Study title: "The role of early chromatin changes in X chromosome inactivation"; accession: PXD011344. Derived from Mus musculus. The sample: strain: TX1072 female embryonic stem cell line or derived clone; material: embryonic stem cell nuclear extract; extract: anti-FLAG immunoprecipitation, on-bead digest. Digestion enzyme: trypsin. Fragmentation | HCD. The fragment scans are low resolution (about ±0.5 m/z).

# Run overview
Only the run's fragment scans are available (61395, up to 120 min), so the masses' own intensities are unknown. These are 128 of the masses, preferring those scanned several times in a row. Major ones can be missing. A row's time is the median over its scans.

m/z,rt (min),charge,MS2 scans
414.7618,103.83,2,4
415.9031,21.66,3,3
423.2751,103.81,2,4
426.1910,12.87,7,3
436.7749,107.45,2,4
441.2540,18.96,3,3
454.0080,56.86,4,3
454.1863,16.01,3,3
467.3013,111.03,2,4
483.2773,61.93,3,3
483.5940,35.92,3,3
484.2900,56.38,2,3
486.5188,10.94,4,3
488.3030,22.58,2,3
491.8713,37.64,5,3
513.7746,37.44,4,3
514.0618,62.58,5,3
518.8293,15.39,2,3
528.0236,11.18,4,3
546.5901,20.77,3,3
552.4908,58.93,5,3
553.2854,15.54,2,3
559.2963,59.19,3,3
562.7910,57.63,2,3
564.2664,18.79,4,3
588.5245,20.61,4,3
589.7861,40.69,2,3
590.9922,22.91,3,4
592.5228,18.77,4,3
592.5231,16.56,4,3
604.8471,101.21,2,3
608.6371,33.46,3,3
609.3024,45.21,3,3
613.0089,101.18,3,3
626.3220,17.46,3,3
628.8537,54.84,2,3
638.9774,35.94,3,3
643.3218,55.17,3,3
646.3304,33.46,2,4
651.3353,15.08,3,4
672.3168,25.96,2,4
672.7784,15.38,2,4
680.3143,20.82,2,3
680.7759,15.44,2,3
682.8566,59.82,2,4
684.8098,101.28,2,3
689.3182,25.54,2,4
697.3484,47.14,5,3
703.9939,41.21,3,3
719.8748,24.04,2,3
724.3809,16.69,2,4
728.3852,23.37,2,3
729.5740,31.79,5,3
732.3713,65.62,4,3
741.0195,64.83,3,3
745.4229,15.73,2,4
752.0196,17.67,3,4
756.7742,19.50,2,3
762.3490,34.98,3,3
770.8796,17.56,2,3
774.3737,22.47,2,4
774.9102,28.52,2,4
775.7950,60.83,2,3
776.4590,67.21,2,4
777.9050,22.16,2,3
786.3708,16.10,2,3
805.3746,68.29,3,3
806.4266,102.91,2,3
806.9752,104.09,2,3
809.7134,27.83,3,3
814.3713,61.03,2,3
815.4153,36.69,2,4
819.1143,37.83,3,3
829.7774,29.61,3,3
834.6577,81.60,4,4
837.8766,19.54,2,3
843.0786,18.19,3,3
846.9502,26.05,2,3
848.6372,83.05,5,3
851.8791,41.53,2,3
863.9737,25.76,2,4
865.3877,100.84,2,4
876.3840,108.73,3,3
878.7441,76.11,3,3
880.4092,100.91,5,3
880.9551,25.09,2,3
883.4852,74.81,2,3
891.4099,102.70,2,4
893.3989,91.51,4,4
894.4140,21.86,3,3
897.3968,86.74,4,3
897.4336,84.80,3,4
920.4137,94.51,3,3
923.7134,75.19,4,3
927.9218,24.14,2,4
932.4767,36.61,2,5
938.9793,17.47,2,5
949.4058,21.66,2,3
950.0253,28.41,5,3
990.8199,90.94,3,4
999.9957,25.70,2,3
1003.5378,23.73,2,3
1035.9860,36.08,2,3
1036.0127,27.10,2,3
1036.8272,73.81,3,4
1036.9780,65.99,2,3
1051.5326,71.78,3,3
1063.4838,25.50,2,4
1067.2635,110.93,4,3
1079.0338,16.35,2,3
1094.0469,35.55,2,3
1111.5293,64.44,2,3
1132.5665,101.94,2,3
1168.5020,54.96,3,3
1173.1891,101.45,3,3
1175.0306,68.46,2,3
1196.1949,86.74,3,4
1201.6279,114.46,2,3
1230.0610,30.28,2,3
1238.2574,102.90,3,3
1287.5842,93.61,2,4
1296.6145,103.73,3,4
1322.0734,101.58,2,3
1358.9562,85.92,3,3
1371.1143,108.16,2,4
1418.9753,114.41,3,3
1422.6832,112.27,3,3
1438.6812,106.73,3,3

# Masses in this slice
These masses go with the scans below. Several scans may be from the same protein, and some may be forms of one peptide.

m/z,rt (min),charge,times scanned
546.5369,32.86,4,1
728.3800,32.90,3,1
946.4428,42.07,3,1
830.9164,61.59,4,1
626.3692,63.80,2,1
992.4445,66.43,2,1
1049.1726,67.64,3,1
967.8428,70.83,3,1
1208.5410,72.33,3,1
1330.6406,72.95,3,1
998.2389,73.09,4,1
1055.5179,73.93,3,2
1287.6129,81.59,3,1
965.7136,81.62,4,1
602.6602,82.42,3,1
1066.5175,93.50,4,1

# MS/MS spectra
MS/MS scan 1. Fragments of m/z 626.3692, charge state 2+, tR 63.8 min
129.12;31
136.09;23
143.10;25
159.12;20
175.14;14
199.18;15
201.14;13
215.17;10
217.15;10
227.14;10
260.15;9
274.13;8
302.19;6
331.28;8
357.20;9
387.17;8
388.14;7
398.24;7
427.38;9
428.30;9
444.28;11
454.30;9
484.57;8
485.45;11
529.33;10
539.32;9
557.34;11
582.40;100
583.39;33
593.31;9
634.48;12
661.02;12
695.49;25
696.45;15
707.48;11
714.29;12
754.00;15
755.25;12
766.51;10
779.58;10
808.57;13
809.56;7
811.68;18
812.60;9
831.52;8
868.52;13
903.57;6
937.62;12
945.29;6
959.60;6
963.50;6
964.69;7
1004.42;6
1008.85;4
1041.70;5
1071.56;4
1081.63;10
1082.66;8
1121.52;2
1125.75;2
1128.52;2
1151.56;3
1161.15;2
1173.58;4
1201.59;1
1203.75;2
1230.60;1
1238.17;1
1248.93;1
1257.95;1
Best match: GLGSELLPPQLK
Reliability: 99%
From: Dystonin (Dst, Q91ZU6)
Assigned peaks:
582.40  y5
583.39  y5 iso1
129.12  y1-H2O
695.49  y6
143.10  a2
696.45  y6 iso1
808.57  y7
937.62  y8
485.45  y4
444.28  b5
557.34  b6
529.33  a6
1081.63  y10
539.32  b6-H2O
260.15  y2
1082.66  y10 iso1
809.56  y7 iso1

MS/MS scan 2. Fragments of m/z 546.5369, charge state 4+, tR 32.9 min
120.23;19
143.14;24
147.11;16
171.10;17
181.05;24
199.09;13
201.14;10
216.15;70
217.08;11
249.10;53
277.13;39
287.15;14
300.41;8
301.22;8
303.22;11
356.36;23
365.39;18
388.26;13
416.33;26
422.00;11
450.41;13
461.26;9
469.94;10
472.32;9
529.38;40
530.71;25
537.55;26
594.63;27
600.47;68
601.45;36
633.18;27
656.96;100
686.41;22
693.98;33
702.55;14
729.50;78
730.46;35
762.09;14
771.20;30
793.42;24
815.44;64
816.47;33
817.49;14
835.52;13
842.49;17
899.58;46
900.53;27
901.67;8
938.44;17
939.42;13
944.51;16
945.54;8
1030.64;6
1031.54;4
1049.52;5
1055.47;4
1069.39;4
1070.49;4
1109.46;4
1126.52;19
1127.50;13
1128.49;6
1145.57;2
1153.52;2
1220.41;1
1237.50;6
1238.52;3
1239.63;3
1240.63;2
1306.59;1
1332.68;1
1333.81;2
Best match: SQAVQEHASTNMGLEAIIRK
Reliability: 99%
From: Nuclear receptor corepressor 2 (Ncor2, Q9WU42)
Assigned peaks:
656.96  y18 3+
729.50  y6
216.15  b2
600.47  y5
899.58  y8
529.38  y4
730.46  y6 iso1
771.20  y14 2+
900.53  y8 iso1
633.18  y17 3+
416.33  y3
365.39  y6 2+
938.44  b9
842.49  y7
147.11  y1
287.15  b3
762.09  y14-H2O 2+
702.55  y13 2+
450.41  y8 2+
199.09  b2-NH3
835.52  y15 2+
939.42  b9 iso1
422.00  y7 2+
303.22  y2
469.94  b9 2+
1030.64  y9
1031.54  y9 iso1
1153.52  b11
1332.68  y12

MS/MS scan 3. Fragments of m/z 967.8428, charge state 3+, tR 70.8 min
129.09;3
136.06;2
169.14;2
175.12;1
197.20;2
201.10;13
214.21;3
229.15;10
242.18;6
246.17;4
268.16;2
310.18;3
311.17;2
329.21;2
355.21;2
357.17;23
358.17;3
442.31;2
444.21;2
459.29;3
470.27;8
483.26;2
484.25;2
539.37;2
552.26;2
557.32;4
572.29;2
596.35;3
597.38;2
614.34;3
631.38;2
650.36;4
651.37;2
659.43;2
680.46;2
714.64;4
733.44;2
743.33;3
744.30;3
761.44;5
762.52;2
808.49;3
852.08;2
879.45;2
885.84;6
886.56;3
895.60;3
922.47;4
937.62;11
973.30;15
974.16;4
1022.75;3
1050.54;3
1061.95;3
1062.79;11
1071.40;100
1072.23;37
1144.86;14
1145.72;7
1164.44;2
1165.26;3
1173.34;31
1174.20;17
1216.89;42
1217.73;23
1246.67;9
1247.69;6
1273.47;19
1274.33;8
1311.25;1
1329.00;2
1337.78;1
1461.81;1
Best match: DLQLSGFPVAGNLQSQPVKNGTGPSVYK
Reliability: 99%
From: Vasculin (Gpbp1, Q6NXH3)
Assigned peaks:
1071.40  y21 2+
1216.89  y24 2+
1173.34  y23 2+
357.17  b3
1273.47  y25 2+
973.30  y19 2+
1144.86  y22 2+
201.10  a2
937.62  y18 2+
1062.79  y21-NH3 2+
229.15  b2
1246.67  y12
470.27  b4
1247.69  y12 iso1
761.44  b7
650.36  y6
922.47  y9
557.32  b5
358.17  b3 iso1
1050.54  y10
310.18  y2
808.49  y8
596.35  b6-H2O
743.33  b7-H2O
1022.75  y20 2+
614.34  b6
129.09  y1-H2O
762.52  b7 iso1
329.21  a3
651.37  y6 iso1
136.06  imm Y
1461.81  y14

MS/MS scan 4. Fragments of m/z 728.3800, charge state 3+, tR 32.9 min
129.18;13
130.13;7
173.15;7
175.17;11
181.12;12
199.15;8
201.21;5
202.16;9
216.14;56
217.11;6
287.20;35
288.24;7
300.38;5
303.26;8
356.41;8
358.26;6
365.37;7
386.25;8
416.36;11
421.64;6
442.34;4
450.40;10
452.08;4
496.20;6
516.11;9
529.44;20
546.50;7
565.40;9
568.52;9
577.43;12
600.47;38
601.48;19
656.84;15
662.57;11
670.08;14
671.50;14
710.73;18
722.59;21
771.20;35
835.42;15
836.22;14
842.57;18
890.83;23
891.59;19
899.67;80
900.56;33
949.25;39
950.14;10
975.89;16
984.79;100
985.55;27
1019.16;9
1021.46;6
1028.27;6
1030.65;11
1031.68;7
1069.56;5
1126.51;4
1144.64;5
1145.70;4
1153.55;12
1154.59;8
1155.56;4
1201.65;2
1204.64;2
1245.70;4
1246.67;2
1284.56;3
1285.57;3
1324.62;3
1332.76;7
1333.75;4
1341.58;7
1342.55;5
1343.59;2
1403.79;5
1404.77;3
Same neutral mass as scan 2, in a different charge state and at about the same time. The peaks in common include that scan's y6 2+, y7, y8 2+, y9, y12, y14 2+, y15 2+ and y18 3+.
Best match: SQAVQEHASTNMGLEAIIRK
Reliability: 99%
From: Nuclear receptor corepressor 2 (Ncor2, Q9WU42)
Assigned peaks:
984.79  y18 2+
899.67  y8 or y16 2+
216.14  b2
949.25  y17 2+
600.47  y5
771.20  y14 2+
287.20  b3
722.59  p-H2O 3+
529.44  y4
601.48  y5 iso1
842.57  y7
835.42  y15 2+
656.84  y18 3+
671.50  b13 2+
129.18  y1-H2O
1153.55  b11
577.43  b11 2+
662.57  b13-H2O 2+
1030.65  y9
416.36  y3
450.40  y8 2+
516.11  y9 2+
1019.16  b19 2+
568.52  b11-H2O 2+
386.25  b4
199.15  b2-NH3
303.26  y2
1154.59  b11 iso1
1341.58  b13
1031.68  y9 iso1
1332.76  y12
365.37  y6 2+
358.26  a4
496.20  b5-H2O
1021.46  b10-H2O
1144.64  y10
1403.79  y13
1342.55  b13 iso1
1333.75  y12 iso1
1245.70  y11
1145.70  y10 iso1
1324.62  b13-NH3
1284.56  b12
1404.77  y13 iso1
1285.57  b12 iso1
1246.67  y11 iso1

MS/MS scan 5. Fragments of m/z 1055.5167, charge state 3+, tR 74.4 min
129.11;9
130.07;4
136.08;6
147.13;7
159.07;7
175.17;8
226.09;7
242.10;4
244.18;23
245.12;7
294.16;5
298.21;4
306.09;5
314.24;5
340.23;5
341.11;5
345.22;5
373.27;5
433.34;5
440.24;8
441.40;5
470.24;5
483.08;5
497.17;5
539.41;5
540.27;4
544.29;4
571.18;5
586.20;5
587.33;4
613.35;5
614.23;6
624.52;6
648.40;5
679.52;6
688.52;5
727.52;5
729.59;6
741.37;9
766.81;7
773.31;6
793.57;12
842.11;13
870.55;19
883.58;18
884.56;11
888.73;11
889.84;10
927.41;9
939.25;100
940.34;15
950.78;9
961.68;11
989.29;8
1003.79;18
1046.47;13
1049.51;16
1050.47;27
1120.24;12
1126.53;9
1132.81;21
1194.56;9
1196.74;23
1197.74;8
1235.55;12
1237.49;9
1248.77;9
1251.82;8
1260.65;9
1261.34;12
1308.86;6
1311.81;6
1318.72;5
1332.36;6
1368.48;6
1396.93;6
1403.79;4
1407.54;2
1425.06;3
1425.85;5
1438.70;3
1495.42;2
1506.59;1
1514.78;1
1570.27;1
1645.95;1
Best match: GGGGSGGGGTQGAEEEPPPPLQAVLVADSFNRR
Reliability: 99%
From: Translation initiation factor eIF2B subunit epsilon (Eif2b5, Q8CHW4)
Assigned peaks:
939.25  y17 2+
244.18  b8 2+
1196.74  y22 2+
1132.81  y20 2+
1003.79  y18 2+
1049.51  p-H2O 3+
842.11  y15 2+
793.57  y14 2+
1260.65  y23 2+
950.78  y28 3+ or b22-H2O 2+
1251.82  y23-H2O 2+
175.17  y1
773.31  b11
1396.93  y27 2+
624.52  y11 2+
688.52  y12 2+
373.27  b6
433.34  y7 2+
340.23  y5 2+
539.41  y9 2+
314.24  y2-NH3
298.21  b5-H2O
544.29  b9

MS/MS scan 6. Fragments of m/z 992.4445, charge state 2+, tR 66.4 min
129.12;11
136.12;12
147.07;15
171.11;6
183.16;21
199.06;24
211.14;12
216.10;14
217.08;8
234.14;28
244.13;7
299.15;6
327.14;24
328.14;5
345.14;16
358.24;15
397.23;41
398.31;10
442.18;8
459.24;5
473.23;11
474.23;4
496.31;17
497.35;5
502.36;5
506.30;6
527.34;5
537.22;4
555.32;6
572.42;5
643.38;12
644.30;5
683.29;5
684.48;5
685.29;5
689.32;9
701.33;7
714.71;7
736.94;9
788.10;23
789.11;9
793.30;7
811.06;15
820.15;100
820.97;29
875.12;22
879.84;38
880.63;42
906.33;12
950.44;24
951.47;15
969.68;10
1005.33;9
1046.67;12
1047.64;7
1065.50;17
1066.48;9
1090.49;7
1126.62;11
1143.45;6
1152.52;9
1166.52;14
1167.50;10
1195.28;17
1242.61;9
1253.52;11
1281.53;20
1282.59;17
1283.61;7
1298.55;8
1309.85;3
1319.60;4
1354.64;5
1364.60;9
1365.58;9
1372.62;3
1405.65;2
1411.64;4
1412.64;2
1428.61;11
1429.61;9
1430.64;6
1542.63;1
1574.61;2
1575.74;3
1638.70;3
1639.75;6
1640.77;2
Best match: unidentified

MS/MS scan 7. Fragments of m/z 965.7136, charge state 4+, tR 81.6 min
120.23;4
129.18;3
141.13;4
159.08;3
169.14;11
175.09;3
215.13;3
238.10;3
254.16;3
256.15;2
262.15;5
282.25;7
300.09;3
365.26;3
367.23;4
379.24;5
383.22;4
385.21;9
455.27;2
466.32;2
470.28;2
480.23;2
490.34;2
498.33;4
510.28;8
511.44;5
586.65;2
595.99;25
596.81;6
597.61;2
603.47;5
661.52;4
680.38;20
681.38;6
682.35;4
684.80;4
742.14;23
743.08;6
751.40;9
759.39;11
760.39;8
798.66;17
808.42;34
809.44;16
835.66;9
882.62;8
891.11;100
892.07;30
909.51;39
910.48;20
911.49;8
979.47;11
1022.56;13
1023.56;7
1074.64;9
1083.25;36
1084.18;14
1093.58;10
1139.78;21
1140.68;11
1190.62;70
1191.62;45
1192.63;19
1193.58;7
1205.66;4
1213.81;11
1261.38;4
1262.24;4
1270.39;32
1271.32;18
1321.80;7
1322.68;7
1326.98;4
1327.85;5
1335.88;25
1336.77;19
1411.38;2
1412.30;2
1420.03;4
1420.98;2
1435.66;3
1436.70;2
Best match: LNTHNRNEPEYNIGQPGTEIFNMPAITGAGLMTCR
Reliability: 99%
From: Nuclear receptor corepressor 2 (Ncor2, Q9WU42)
Assigned peaks:
891.11  b15 2+ or b23 3+
1190.62  y12
1191.62  y12 iso1
909.51  y9
1083.25  b19 2+
808.42  y8
1270.39  b22 2+
1335.88  b23 2+
595.99  y12 2+
742.14  b12 2+
1139.78  b20 2+
910.48  y9 iso1
680.38  y6
798.66  b13 2+
809.44  y8 iso1
1022.56  y10
979.47  b8
1093.58  y11
751.40  y7
510.28  y4
1023.56  y10 iso1
1321.80  y13
1322.68  y13 iso1
681.38  y6 iso1
379.24  y3
603.47  b10 2+
661.52  y13 2+
1205.66  b10
120.23  imm F
1435.66  y14
175.09  y1
490.34  b8 2+
1436.70  y14 iso1
466.32  b4

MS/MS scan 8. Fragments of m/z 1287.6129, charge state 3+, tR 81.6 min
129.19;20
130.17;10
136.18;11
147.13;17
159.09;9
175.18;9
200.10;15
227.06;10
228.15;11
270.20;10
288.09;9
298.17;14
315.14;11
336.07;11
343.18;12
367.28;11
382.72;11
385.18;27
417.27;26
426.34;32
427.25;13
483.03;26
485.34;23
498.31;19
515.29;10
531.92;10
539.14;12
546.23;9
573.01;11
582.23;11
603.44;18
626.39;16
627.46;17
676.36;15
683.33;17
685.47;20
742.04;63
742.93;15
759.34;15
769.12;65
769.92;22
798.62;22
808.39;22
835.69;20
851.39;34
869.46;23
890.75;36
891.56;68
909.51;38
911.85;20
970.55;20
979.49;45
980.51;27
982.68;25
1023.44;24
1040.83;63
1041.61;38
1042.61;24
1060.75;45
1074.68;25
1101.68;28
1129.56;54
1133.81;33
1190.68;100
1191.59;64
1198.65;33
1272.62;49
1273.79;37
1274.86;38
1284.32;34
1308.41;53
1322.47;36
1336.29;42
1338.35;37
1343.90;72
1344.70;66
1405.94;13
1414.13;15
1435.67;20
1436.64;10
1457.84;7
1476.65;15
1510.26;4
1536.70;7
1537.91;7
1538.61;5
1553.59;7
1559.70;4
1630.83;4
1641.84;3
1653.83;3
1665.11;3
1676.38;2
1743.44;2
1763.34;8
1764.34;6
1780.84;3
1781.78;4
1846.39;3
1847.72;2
Relative to scan 7, the neutral mass is about 0.99 Da heavier. Recurring here: that scan's b23 2+, y1, y8, y9, y12 and y14.
Best match: LNTHNRN[Deamidated]EPEYNIGQPGTEIFNMPAITGAGLMTCR
Reliability: 55%
Other candidates: LNTHN[Deamidated]RNEPEYNIGQPGTEIFNMPAITGAGLMTCR (confidence 20%)
From: Nuclear receptor corepressor 2 (Ncor2, Q9WU42), if the peptide is right
Assigned peaks (top candidate):
1190.68  y12
891.56  b15 2+ or b23 3+
1191.59  y12 iso1
1040.83  y20 2+
1336.29  b23 2+
909.51  y9
851.39  b7
426.34  b7 2+
808.39  y8
1435.67  y14
685.47  b11 2+
200.10  a2
1476.65  b26 2+
136.18  imm Y
228.15  b2
1436.64  y14 iso1
175.18  y1
1781.78  b15
1653.83  b14
1676.38  b31 2+

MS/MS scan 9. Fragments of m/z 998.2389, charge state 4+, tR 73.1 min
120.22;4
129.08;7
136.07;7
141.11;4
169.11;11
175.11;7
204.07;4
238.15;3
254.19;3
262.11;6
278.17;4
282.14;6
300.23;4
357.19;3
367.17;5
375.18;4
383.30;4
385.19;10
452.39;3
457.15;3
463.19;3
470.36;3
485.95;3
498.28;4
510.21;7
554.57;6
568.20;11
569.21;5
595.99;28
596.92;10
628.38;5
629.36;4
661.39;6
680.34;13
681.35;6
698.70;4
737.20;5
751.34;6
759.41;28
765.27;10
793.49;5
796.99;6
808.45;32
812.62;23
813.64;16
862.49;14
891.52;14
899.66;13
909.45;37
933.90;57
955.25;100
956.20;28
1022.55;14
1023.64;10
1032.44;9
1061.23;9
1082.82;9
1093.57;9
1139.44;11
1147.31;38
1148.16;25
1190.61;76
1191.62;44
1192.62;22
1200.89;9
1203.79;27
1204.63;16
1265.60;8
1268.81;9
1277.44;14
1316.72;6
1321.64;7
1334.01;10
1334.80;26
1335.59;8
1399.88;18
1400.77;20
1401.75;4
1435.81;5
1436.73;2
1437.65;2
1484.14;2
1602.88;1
Best match: KLNTHNRNEPEYNIGQPGTEIFNMPAITGAGLMTCR with an M+2 precursor
Reliability: 40%
Other candidates: KLNTHNRNEPEYN[Deamidated]IGQPGTEIFNMPAITGAGLMTCR with an M+1 precursor (confidence 20%); KLN[Deamidated]THNRNEPEYNIGQPGTEIFNMPAITGAGLMTCR with an M+1 precursor (confidence 10%); KLNTHN[Deamidated]RNEPEYNIGQPGTEIFNMPAITGAGLMTCR with an M+1 precursor (confidence 5%)
From: Nuclear receptor corepressor 2 (Ncor2, Q9WU42), if the peptide is right
Assigned peaks (top candidate):
955.25  b16 2+
1190.61  y12
933.90  b24 3+
1191.62  y12 iso1
1147.31  b20 2+
909.45  y9
808.45  y8
595.99  y12 2+
1203.79  b21 2+
1399.88  b24 2+
1022.55  y10
1277.44  b22 2+
862.49  b14 2+
680.34  y6
1023.64  y10 iso1
765.27  b20 3+
1334.01  b23 2+
1082.82  b19 2+
1061.23  b28 3+
1093.57  y11
1321.64  y13
510.21  y4
175.11  y1
136.07  imm Y
1316.72  b11-NH3
681.35  y6 iso1
751.34  y7
661.39  y13 2+
1435.81  y14
120.22  imm F
278.17  y2
457.15  b4
1436.73  y14 iso1

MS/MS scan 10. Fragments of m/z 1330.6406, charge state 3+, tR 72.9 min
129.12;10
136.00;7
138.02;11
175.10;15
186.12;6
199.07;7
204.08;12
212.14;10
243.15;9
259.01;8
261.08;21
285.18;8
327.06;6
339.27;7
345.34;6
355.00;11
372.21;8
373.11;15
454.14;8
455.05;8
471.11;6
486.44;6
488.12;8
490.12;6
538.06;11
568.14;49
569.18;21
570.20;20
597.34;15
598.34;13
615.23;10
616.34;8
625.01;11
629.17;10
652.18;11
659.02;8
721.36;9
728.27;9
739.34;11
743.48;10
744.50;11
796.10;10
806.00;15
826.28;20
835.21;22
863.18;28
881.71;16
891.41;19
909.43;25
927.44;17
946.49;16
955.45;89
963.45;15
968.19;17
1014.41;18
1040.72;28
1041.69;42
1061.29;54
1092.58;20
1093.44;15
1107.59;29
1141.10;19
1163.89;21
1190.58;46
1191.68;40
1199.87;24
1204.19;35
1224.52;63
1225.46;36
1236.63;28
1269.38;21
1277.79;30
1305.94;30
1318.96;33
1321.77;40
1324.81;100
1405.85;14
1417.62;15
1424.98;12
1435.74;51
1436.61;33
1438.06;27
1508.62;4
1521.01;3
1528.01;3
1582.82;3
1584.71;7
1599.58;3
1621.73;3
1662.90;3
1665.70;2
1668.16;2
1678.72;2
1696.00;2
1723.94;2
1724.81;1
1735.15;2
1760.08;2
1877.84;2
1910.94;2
Best match: KLNTHNRN[Deamidated]EPEYNIGQPGTEIFNMPAITGAGLMTCR with an M+1 precursor
Reliability: 30%
Other candidates: KLNTHNRNEPEYN[Deamidated]IGQPGTEIFNMPAITGAGLMTCR with an M+1 precursor (confidence 20%); KLNTHN[Deamidated]RNEPEYNIGQPGTEIFNMPAITGAGLMTCR with an M+1 precursor (confidence 20%); KLN[Deamidated]THNRNEPEYNIGQPGTEIFNMPAITGAGLMTCR with an M+1 precursor (confidence 15%)
From: Nuclear receptor corepressor 2 (Ncor2, Q9WU42)
Assigned peaks (top candidate):
955.45  b16 2+
1061.29  b28 3+
1435.74  y14
1190.58  y12
1191.68  y12 iso1
1321.77  y13
1204.19  b21 2+
1436.61  y14 iso1
1277.79  b22 2+
863.18  b14 2+
1040.72  y20 2+
909.43  y9
261.08  y2-NH3
891.41  b15 2+ or y9-H2O
963.45  y18 2+
1417.62  y14-H2O
175.10  y1
355.00  b6 2+
339.27  b3-NH3
136.00  imm Y
1582.82  y15
1696.00  y16
1678.72  y16-NH3

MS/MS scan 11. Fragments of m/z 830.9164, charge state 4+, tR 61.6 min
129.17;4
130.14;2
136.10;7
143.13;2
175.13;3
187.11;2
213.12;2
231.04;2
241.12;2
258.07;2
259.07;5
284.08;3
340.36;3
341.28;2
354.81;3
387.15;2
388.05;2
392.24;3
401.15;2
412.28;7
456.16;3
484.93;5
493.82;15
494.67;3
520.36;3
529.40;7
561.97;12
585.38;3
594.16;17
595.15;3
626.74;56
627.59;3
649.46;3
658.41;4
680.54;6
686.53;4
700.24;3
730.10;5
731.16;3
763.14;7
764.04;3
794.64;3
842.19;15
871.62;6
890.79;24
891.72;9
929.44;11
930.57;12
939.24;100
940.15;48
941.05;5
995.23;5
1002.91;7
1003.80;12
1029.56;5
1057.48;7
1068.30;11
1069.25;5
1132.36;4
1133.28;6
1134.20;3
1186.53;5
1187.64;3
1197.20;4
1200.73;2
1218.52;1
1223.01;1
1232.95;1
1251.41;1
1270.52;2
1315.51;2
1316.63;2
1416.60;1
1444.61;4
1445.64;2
Against scan 5, the neutral mass is about 156.11 Da heavier. The peaks in common include scan 5's y1, y5 2+, y15 2+, y17 2+ and y18 2+. Shifted by that mass: scan 5's b9 to 700.24 (b10 here), b11 to 929.44 (b12 here).
Best match: RGGGGSGGGGTQGAEEEPPPPLQAVLVADSFNRR
Reliability: 90%
From: Translation initiation factor eIF2B subunit epsilon (Eif2b5, Q8CHW4)
Assigned peaks:
939.24  y17 2+
626.74  y17 3+
890.79  y16 2+
594.16  b15 2+
842.19  y15 2+
493.82  b13 2+
1003.80  y18 2+
929.44  b12
1068.30  y19 2+
1057.48  b14
136.10  b3 2+
1186.53  b15
129.17  a1
658.41  b16 2+
1444.61  b17
1187.64  b15 iso1
700.24  b10
340.36  y5 2+
175.13  y1
1445.64  b17 iso1
401.15  b11 2+
1315.51  b16

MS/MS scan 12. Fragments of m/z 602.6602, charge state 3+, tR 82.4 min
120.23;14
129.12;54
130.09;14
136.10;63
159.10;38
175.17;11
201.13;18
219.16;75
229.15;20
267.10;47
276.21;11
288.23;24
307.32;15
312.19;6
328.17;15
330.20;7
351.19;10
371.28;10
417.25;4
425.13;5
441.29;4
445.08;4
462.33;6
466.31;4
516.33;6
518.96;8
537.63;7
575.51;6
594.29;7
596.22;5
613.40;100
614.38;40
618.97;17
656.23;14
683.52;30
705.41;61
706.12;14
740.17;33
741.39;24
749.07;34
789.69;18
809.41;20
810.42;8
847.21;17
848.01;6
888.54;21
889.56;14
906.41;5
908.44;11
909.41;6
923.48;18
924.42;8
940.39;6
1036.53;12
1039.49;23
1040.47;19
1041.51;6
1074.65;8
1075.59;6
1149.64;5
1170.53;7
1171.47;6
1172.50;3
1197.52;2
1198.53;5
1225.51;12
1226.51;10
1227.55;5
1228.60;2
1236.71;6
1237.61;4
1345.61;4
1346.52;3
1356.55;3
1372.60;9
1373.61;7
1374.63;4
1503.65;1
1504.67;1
Best match: LDVLESLLNSQKDFGK
Reliability: 99%
From: Dystonin (Dst, Q91ZU6)
Assigned peaks:
705.41  y6-NH3
129.12  y1-H2O
740.17  y13 2+
683.52  y12 2+
229.15  b2
809.41  y7
923.48  y8
789.69  y14 2+
201.13  a2
847.21  y15 2+
618.97  y11 2+
328.17  b3
120.23  imm F
1036.53  y9
351.19  y3
924.42  y8 iso1
518.96  y9 2+
810.42  y7 iso1
594.29  y5
462.33  y8 2+
575.51  y10 2+
1236.71  y11
906.41  y8-NH3
1149.64  y10
441.29  b4
466.31  y4
1237.61  y11 iso1

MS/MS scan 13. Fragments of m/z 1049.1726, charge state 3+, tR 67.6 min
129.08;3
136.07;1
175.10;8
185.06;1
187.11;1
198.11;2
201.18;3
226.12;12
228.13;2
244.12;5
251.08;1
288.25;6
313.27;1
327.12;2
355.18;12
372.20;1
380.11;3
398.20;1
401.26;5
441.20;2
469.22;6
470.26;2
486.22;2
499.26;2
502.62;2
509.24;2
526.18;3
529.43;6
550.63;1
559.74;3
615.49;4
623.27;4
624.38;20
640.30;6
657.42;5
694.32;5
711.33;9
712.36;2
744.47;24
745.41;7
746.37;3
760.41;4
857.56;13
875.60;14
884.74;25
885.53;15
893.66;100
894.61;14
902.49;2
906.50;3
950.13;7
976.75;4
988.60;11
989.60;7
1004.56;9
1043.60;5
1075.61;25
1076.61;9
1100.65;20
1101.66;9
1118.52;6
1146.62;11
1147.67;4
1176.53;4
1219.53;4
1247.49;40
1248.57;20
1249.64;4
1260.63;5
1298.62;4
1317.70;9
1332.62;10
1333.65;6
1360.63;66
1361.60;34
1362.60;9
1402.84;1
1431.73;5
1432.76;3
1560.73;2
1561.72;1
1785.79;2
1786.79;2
Best match: DINRNFDENEIPQENGNASMISQQIIR
Reliability: 99%
From: Vasculin (Gpbp1, Q6NXH3)
Assigned peaks:
893.66  y16 2+
1360.63  b11
1247.49  b10
1361.60  b11 iso1
884.74  y16-H2O 2+
1075.61  y9
744.47  y6
624.38  b10 2+
1248.57  b10 iso1
875.60  b7
857.56  y7
988.60  y8
1146.62  y10
1332.62  a11
1004.56  b8
1076.61  y9 iso1
1317.70  y12
175.10  y1
950.13  y17 2+
745.41  y6 iso1
989.60  y8 iso1
1118.52  b9
640.30  y5-NH3
529.43  y4
288.25  y2
657.42  y5
1431.73  y13
401.26  y3
1260.63  y11
1147.67  y10 iso1
1219.53  a10
760.41  b6
559.74  b9 2+
1432.76  y13 iso1
499.26  b4
1560.73  y14
1561.72  y14 iso1

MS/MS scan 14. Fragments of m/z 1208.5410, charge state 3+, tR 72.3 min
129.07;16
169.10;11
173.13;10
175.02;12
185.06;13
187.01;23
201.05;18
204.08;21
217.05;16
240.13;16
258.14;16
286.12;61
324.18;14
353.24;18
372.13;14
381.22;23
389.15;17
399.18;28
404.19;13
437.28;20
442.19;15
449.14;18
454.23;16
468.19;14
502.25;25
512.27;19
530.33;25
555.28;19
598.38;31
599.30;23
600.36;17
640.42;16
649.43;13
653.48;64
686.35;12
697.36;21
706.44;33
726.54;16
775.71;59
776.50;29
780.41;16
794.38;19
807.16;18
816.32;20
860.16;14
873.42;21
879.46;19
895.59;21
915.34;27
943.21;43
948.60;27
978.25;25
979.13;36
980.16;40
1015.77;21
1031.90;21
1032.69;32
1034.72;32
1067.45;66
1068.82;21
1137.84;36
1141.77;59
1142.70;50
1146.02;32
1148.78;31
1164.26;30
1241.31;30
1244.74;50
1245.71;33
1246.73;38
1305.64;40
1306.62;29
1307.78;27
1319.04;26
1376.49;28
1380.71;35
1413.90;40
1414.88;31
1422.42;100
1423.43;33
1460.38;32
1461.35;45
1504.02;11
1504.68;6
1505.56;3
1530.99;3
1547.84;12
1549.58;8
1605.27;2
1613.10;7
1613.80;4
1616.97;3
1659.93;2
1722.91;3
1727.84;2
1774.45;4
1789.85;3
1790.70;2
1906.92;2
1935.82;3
Best match: EGVLMSSPEEGGEEERDLEPFPN[Deamidated]GSATESLNMGK
Reliability: 15%
Other candidates: EGVLMSSPEEGGEEERDLEPFPNGSATESLNMGK with an M+1 precursor (confidence 10%); EGVLMSSPEEGGEEER[Deamidated]DLEPFPNGSATESLNMGK (confidence 5%)
From: Dystonin (Dst, Q91ZU6), if the peptide is right
Assigned peaks (top candidate):
286.12  b3
1032.69  y19 2+
1460.38  y27 2+
399.18  b4
502.25  a5
530.33  b5
381.22  b4-H2O
187.01  b2
204.08  y2
512.27  b5-H2O
879.46  y8
449.14  y4
258.14  a3
129.07  y1-H2O
649.43  y6
686.35  b7-H2O
1547.84  y29 2+
169.10  b2-H2O
1504.02  y28 2+
1613.10  y30 2+

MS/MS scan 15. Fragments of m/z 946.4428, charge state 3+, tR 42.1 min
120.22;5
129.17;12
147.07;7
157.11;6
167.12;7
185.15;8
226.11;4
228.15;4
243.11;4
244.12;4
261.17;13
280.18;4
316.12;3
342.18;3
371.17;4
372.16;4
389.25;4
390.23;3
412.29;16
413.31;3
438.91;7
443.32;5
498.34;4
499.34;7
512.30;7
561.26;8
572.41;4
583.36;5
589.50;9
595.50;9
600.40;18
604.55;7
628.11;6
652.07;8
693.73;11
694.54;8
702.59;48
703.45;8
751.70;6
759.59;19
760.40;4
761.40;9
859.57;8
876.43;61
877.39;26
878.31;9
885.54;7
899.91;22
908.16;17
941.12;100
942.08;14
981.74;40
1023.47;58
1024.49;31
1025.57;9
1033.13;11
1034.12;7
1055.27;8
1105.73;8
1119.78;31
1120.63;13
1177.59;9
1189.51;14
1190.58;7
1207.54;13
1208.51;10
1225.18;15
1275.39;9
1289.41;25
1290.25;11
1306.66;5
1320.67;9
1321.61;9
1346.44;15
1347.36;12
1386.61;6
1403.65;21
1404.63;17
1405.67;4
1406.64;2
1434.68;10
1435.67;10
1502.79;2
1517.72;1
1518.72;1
Best match: RQFEAEDFPSLNPEYEREPNQNK
Reliability: 99%
From: Vasculin (Gpbp1, Q6NXH3)
Assigned peaks:
876.43  b7
1023.47  b8
702.59  y11 2+
981.74  y16 2+
1024.49  b8 iso1
1119.78  b18 2+
877.39  b7 iso1
1289.41  b21 2+
1403.65  y11
759.59  y12 2+
600.40  y5
908.16  y15 2+
1404.63  y11 iso1
1225.18  b20 2+
1346.44  b22 2+
1189.51  b10-H2O
1207.54  b10
261.17  y2
129.17  a1
1208.51  b10 iso1
1434.68  b12
1435.67  b12 iso1
1320.67  b11
761.40  b6
1177.59  y9
589.50  y9 2+
1321.61  b11 iso1
652.07  b11-H2O 2+
1055.27  b17 2+
561.26  b4
859.57  y14 2+
147.07  y1
512.30  b8 2+
438.91  b7 2+
885.54  y7
1386.61  y11-NH3
1306.66  y10
120.22  imm F
583.36  y5-NH3
443.32  y7 2+
371.17  y3-H2O
389.25  y3
1517.72  y12
1518.72  y12 iso1

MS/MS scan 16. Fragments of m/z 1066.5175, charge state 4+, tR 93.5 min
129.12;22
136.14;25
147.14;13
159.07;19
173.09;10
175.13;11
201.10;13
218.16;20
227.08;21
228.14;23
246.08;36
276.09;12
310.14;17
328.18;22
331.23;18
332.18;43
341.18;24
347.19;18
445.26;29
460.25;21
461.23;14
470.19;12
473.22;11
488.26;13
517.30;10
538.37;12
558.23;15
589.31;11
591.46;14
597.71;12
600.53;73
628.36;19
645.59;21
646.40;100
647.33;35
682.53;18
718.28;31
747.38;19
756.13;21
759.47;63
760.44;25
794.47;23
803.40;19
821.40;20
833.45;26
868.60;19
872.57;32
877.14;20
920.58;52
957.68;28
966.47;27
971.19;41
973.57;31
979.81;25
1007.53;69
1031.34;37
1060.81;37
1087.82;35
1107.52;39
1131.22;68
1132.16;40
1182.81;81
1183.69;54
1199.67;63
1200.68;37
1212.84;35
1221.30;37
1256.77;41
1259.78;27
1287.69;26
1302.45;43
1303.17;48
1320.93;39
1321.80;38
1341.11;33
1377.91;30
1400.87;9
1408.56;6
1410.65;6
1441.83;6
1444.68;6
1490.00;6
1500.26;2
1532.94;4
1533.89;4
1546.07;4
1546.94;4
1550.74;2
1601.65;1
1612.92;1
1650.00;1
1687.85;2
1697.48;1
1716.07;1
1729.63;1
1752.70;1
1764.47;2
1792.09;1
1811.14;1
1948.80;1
Best match: TGSIEDDPEYKQFLESYSLEEEKTSASPETLLGEIEAK
Reliability: 90%
From: UPF3 regulator of nonsense transcripts homolog A (Yeast) (Upf3a, Q3ULJ3)
Assigned peaks:
646.40  y6
1182.81  y31 3+
600.53  y11 2+
1131.22  y21 2+
1199.67  y11
759.47  y7
920.58  b16 2+
1302.45  y34 3+
1320.93  y24 2+
1107.52  b10
1031.34  y19 2+
1200.68  y11 iso1
1221.30  y32 3+
246.08  b3
647.33  y6 iso1
1087.82  y20 2+
1212.84  y22 2+
872.57  y8
973.57  y9
718.28  b7
966.47  y18 2+
760.44  y7 iso1
136.14  imm Y
341.18  b4-H2O
228.14  b3-H2O
129.12  y1-H2O
756.13  b13 2+
460.25  y4 or a5
877.14  b15 2+
218.16  y2
159.07  b2
628.36  y6-H2O
682.53  b12 2+
347.19  y3
331.23  a4
147.14  y1
201.10  y2-NH3
488.26  b5
470.19  b5-H2O
589.31  y5
1441.83  y26-H2O 2+
1532.94  b27 2+

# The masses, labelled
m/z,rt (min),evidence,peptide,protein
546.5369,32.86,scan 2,SQAVQEHASTNMGLEAIIRK,Ncor2
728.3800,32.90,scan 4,SQAVQEHASTNMGLEAIIRK,Ncor2
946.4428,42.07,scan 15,RQFEAEDFPSLNPEYEREPNQNK,Gpbp1
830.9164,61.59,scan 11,RGGGGSGGGGTQGAEEEPPPPLQAVLVADSFNRR,Eif2b5
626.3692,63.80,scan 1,GLGSELLPPQLK,Dst
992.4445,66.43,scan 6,unassigned,-
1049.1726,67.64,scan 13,DINRNFDENEIPQENGNASMISQQIIR,Gpbp1
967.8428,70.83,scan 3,DLQLSGFPVAGNLQSQPVKNGTGPSVYK,Gpbp1
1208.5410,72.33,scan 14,EGVLMSSPEEGGEEERDLEPFPN[Deamidated]GSATESLNMGK (only a guess),"Dst, if the peptide is right"
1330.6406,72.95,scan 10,KLNTHNRN[Deamidated]EPEYNIGQPGTEIFNMPAITGAGLMTCR with an M+1 precursor (uncertain),Ncor2
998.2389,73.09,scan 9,KLNTHNRNEPEYNIGQPGTEIFNMPAITGAGLMTCR with an M+2 precursor (only a guess),"Ncor2, if the peptide is right"
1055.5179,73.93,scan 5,GGGGSGGGGTQGAEEEPPPPLQAVLVADSFNRR,Eif2b5
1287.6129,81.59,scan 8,LNTHNRN[Deamidated]EPEYNIGQPGTEIFNMPAITGAGLMTCR (uncertain),"Ncor2, if the peptide is right"
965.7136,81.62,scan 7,LNTHNRNEPEYNIGQPGTEIFNMPAITGAGLMTCR,Ncor2
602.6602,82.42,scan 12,LDVLESLLNSQKDFGK,Dst
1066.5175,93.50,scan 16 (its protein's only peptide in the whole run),TGSIEDDPEYKQFLESYSLEEEKTSASPETLLGEIEAK,Upf3a (rests on one peptide)

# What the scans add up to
- Scans 1 and 12: 2 peptides of Dystonin (Dst, Q91ZU6). These scans cover residues 3194-3205 and 4810-4825 of its 7393 residues. Scan 14 may belong here too.
- Scans 2, 4, 7 and 10: 3 peptides of Nuclear receptor corepressor 2 (Ncor2, Q9WU42). These scans cover residues 2247-2302 of its 2472 residues. Scans 8 and 9 may belong here too.
- Scans 3, 13 and 15: 3 peptides of Vasculin (Gpbp1, Q6NXH3). These scans cover residues 130-152, 182-209 and 342-368 of its 473 residues.
- Scans 5 and 11: 2 peptides of Translation initiation factor eIF2B subunit epsilon (Eif2b5, Q8CHW4). These scans cover residues 18-51 of its 717 residues.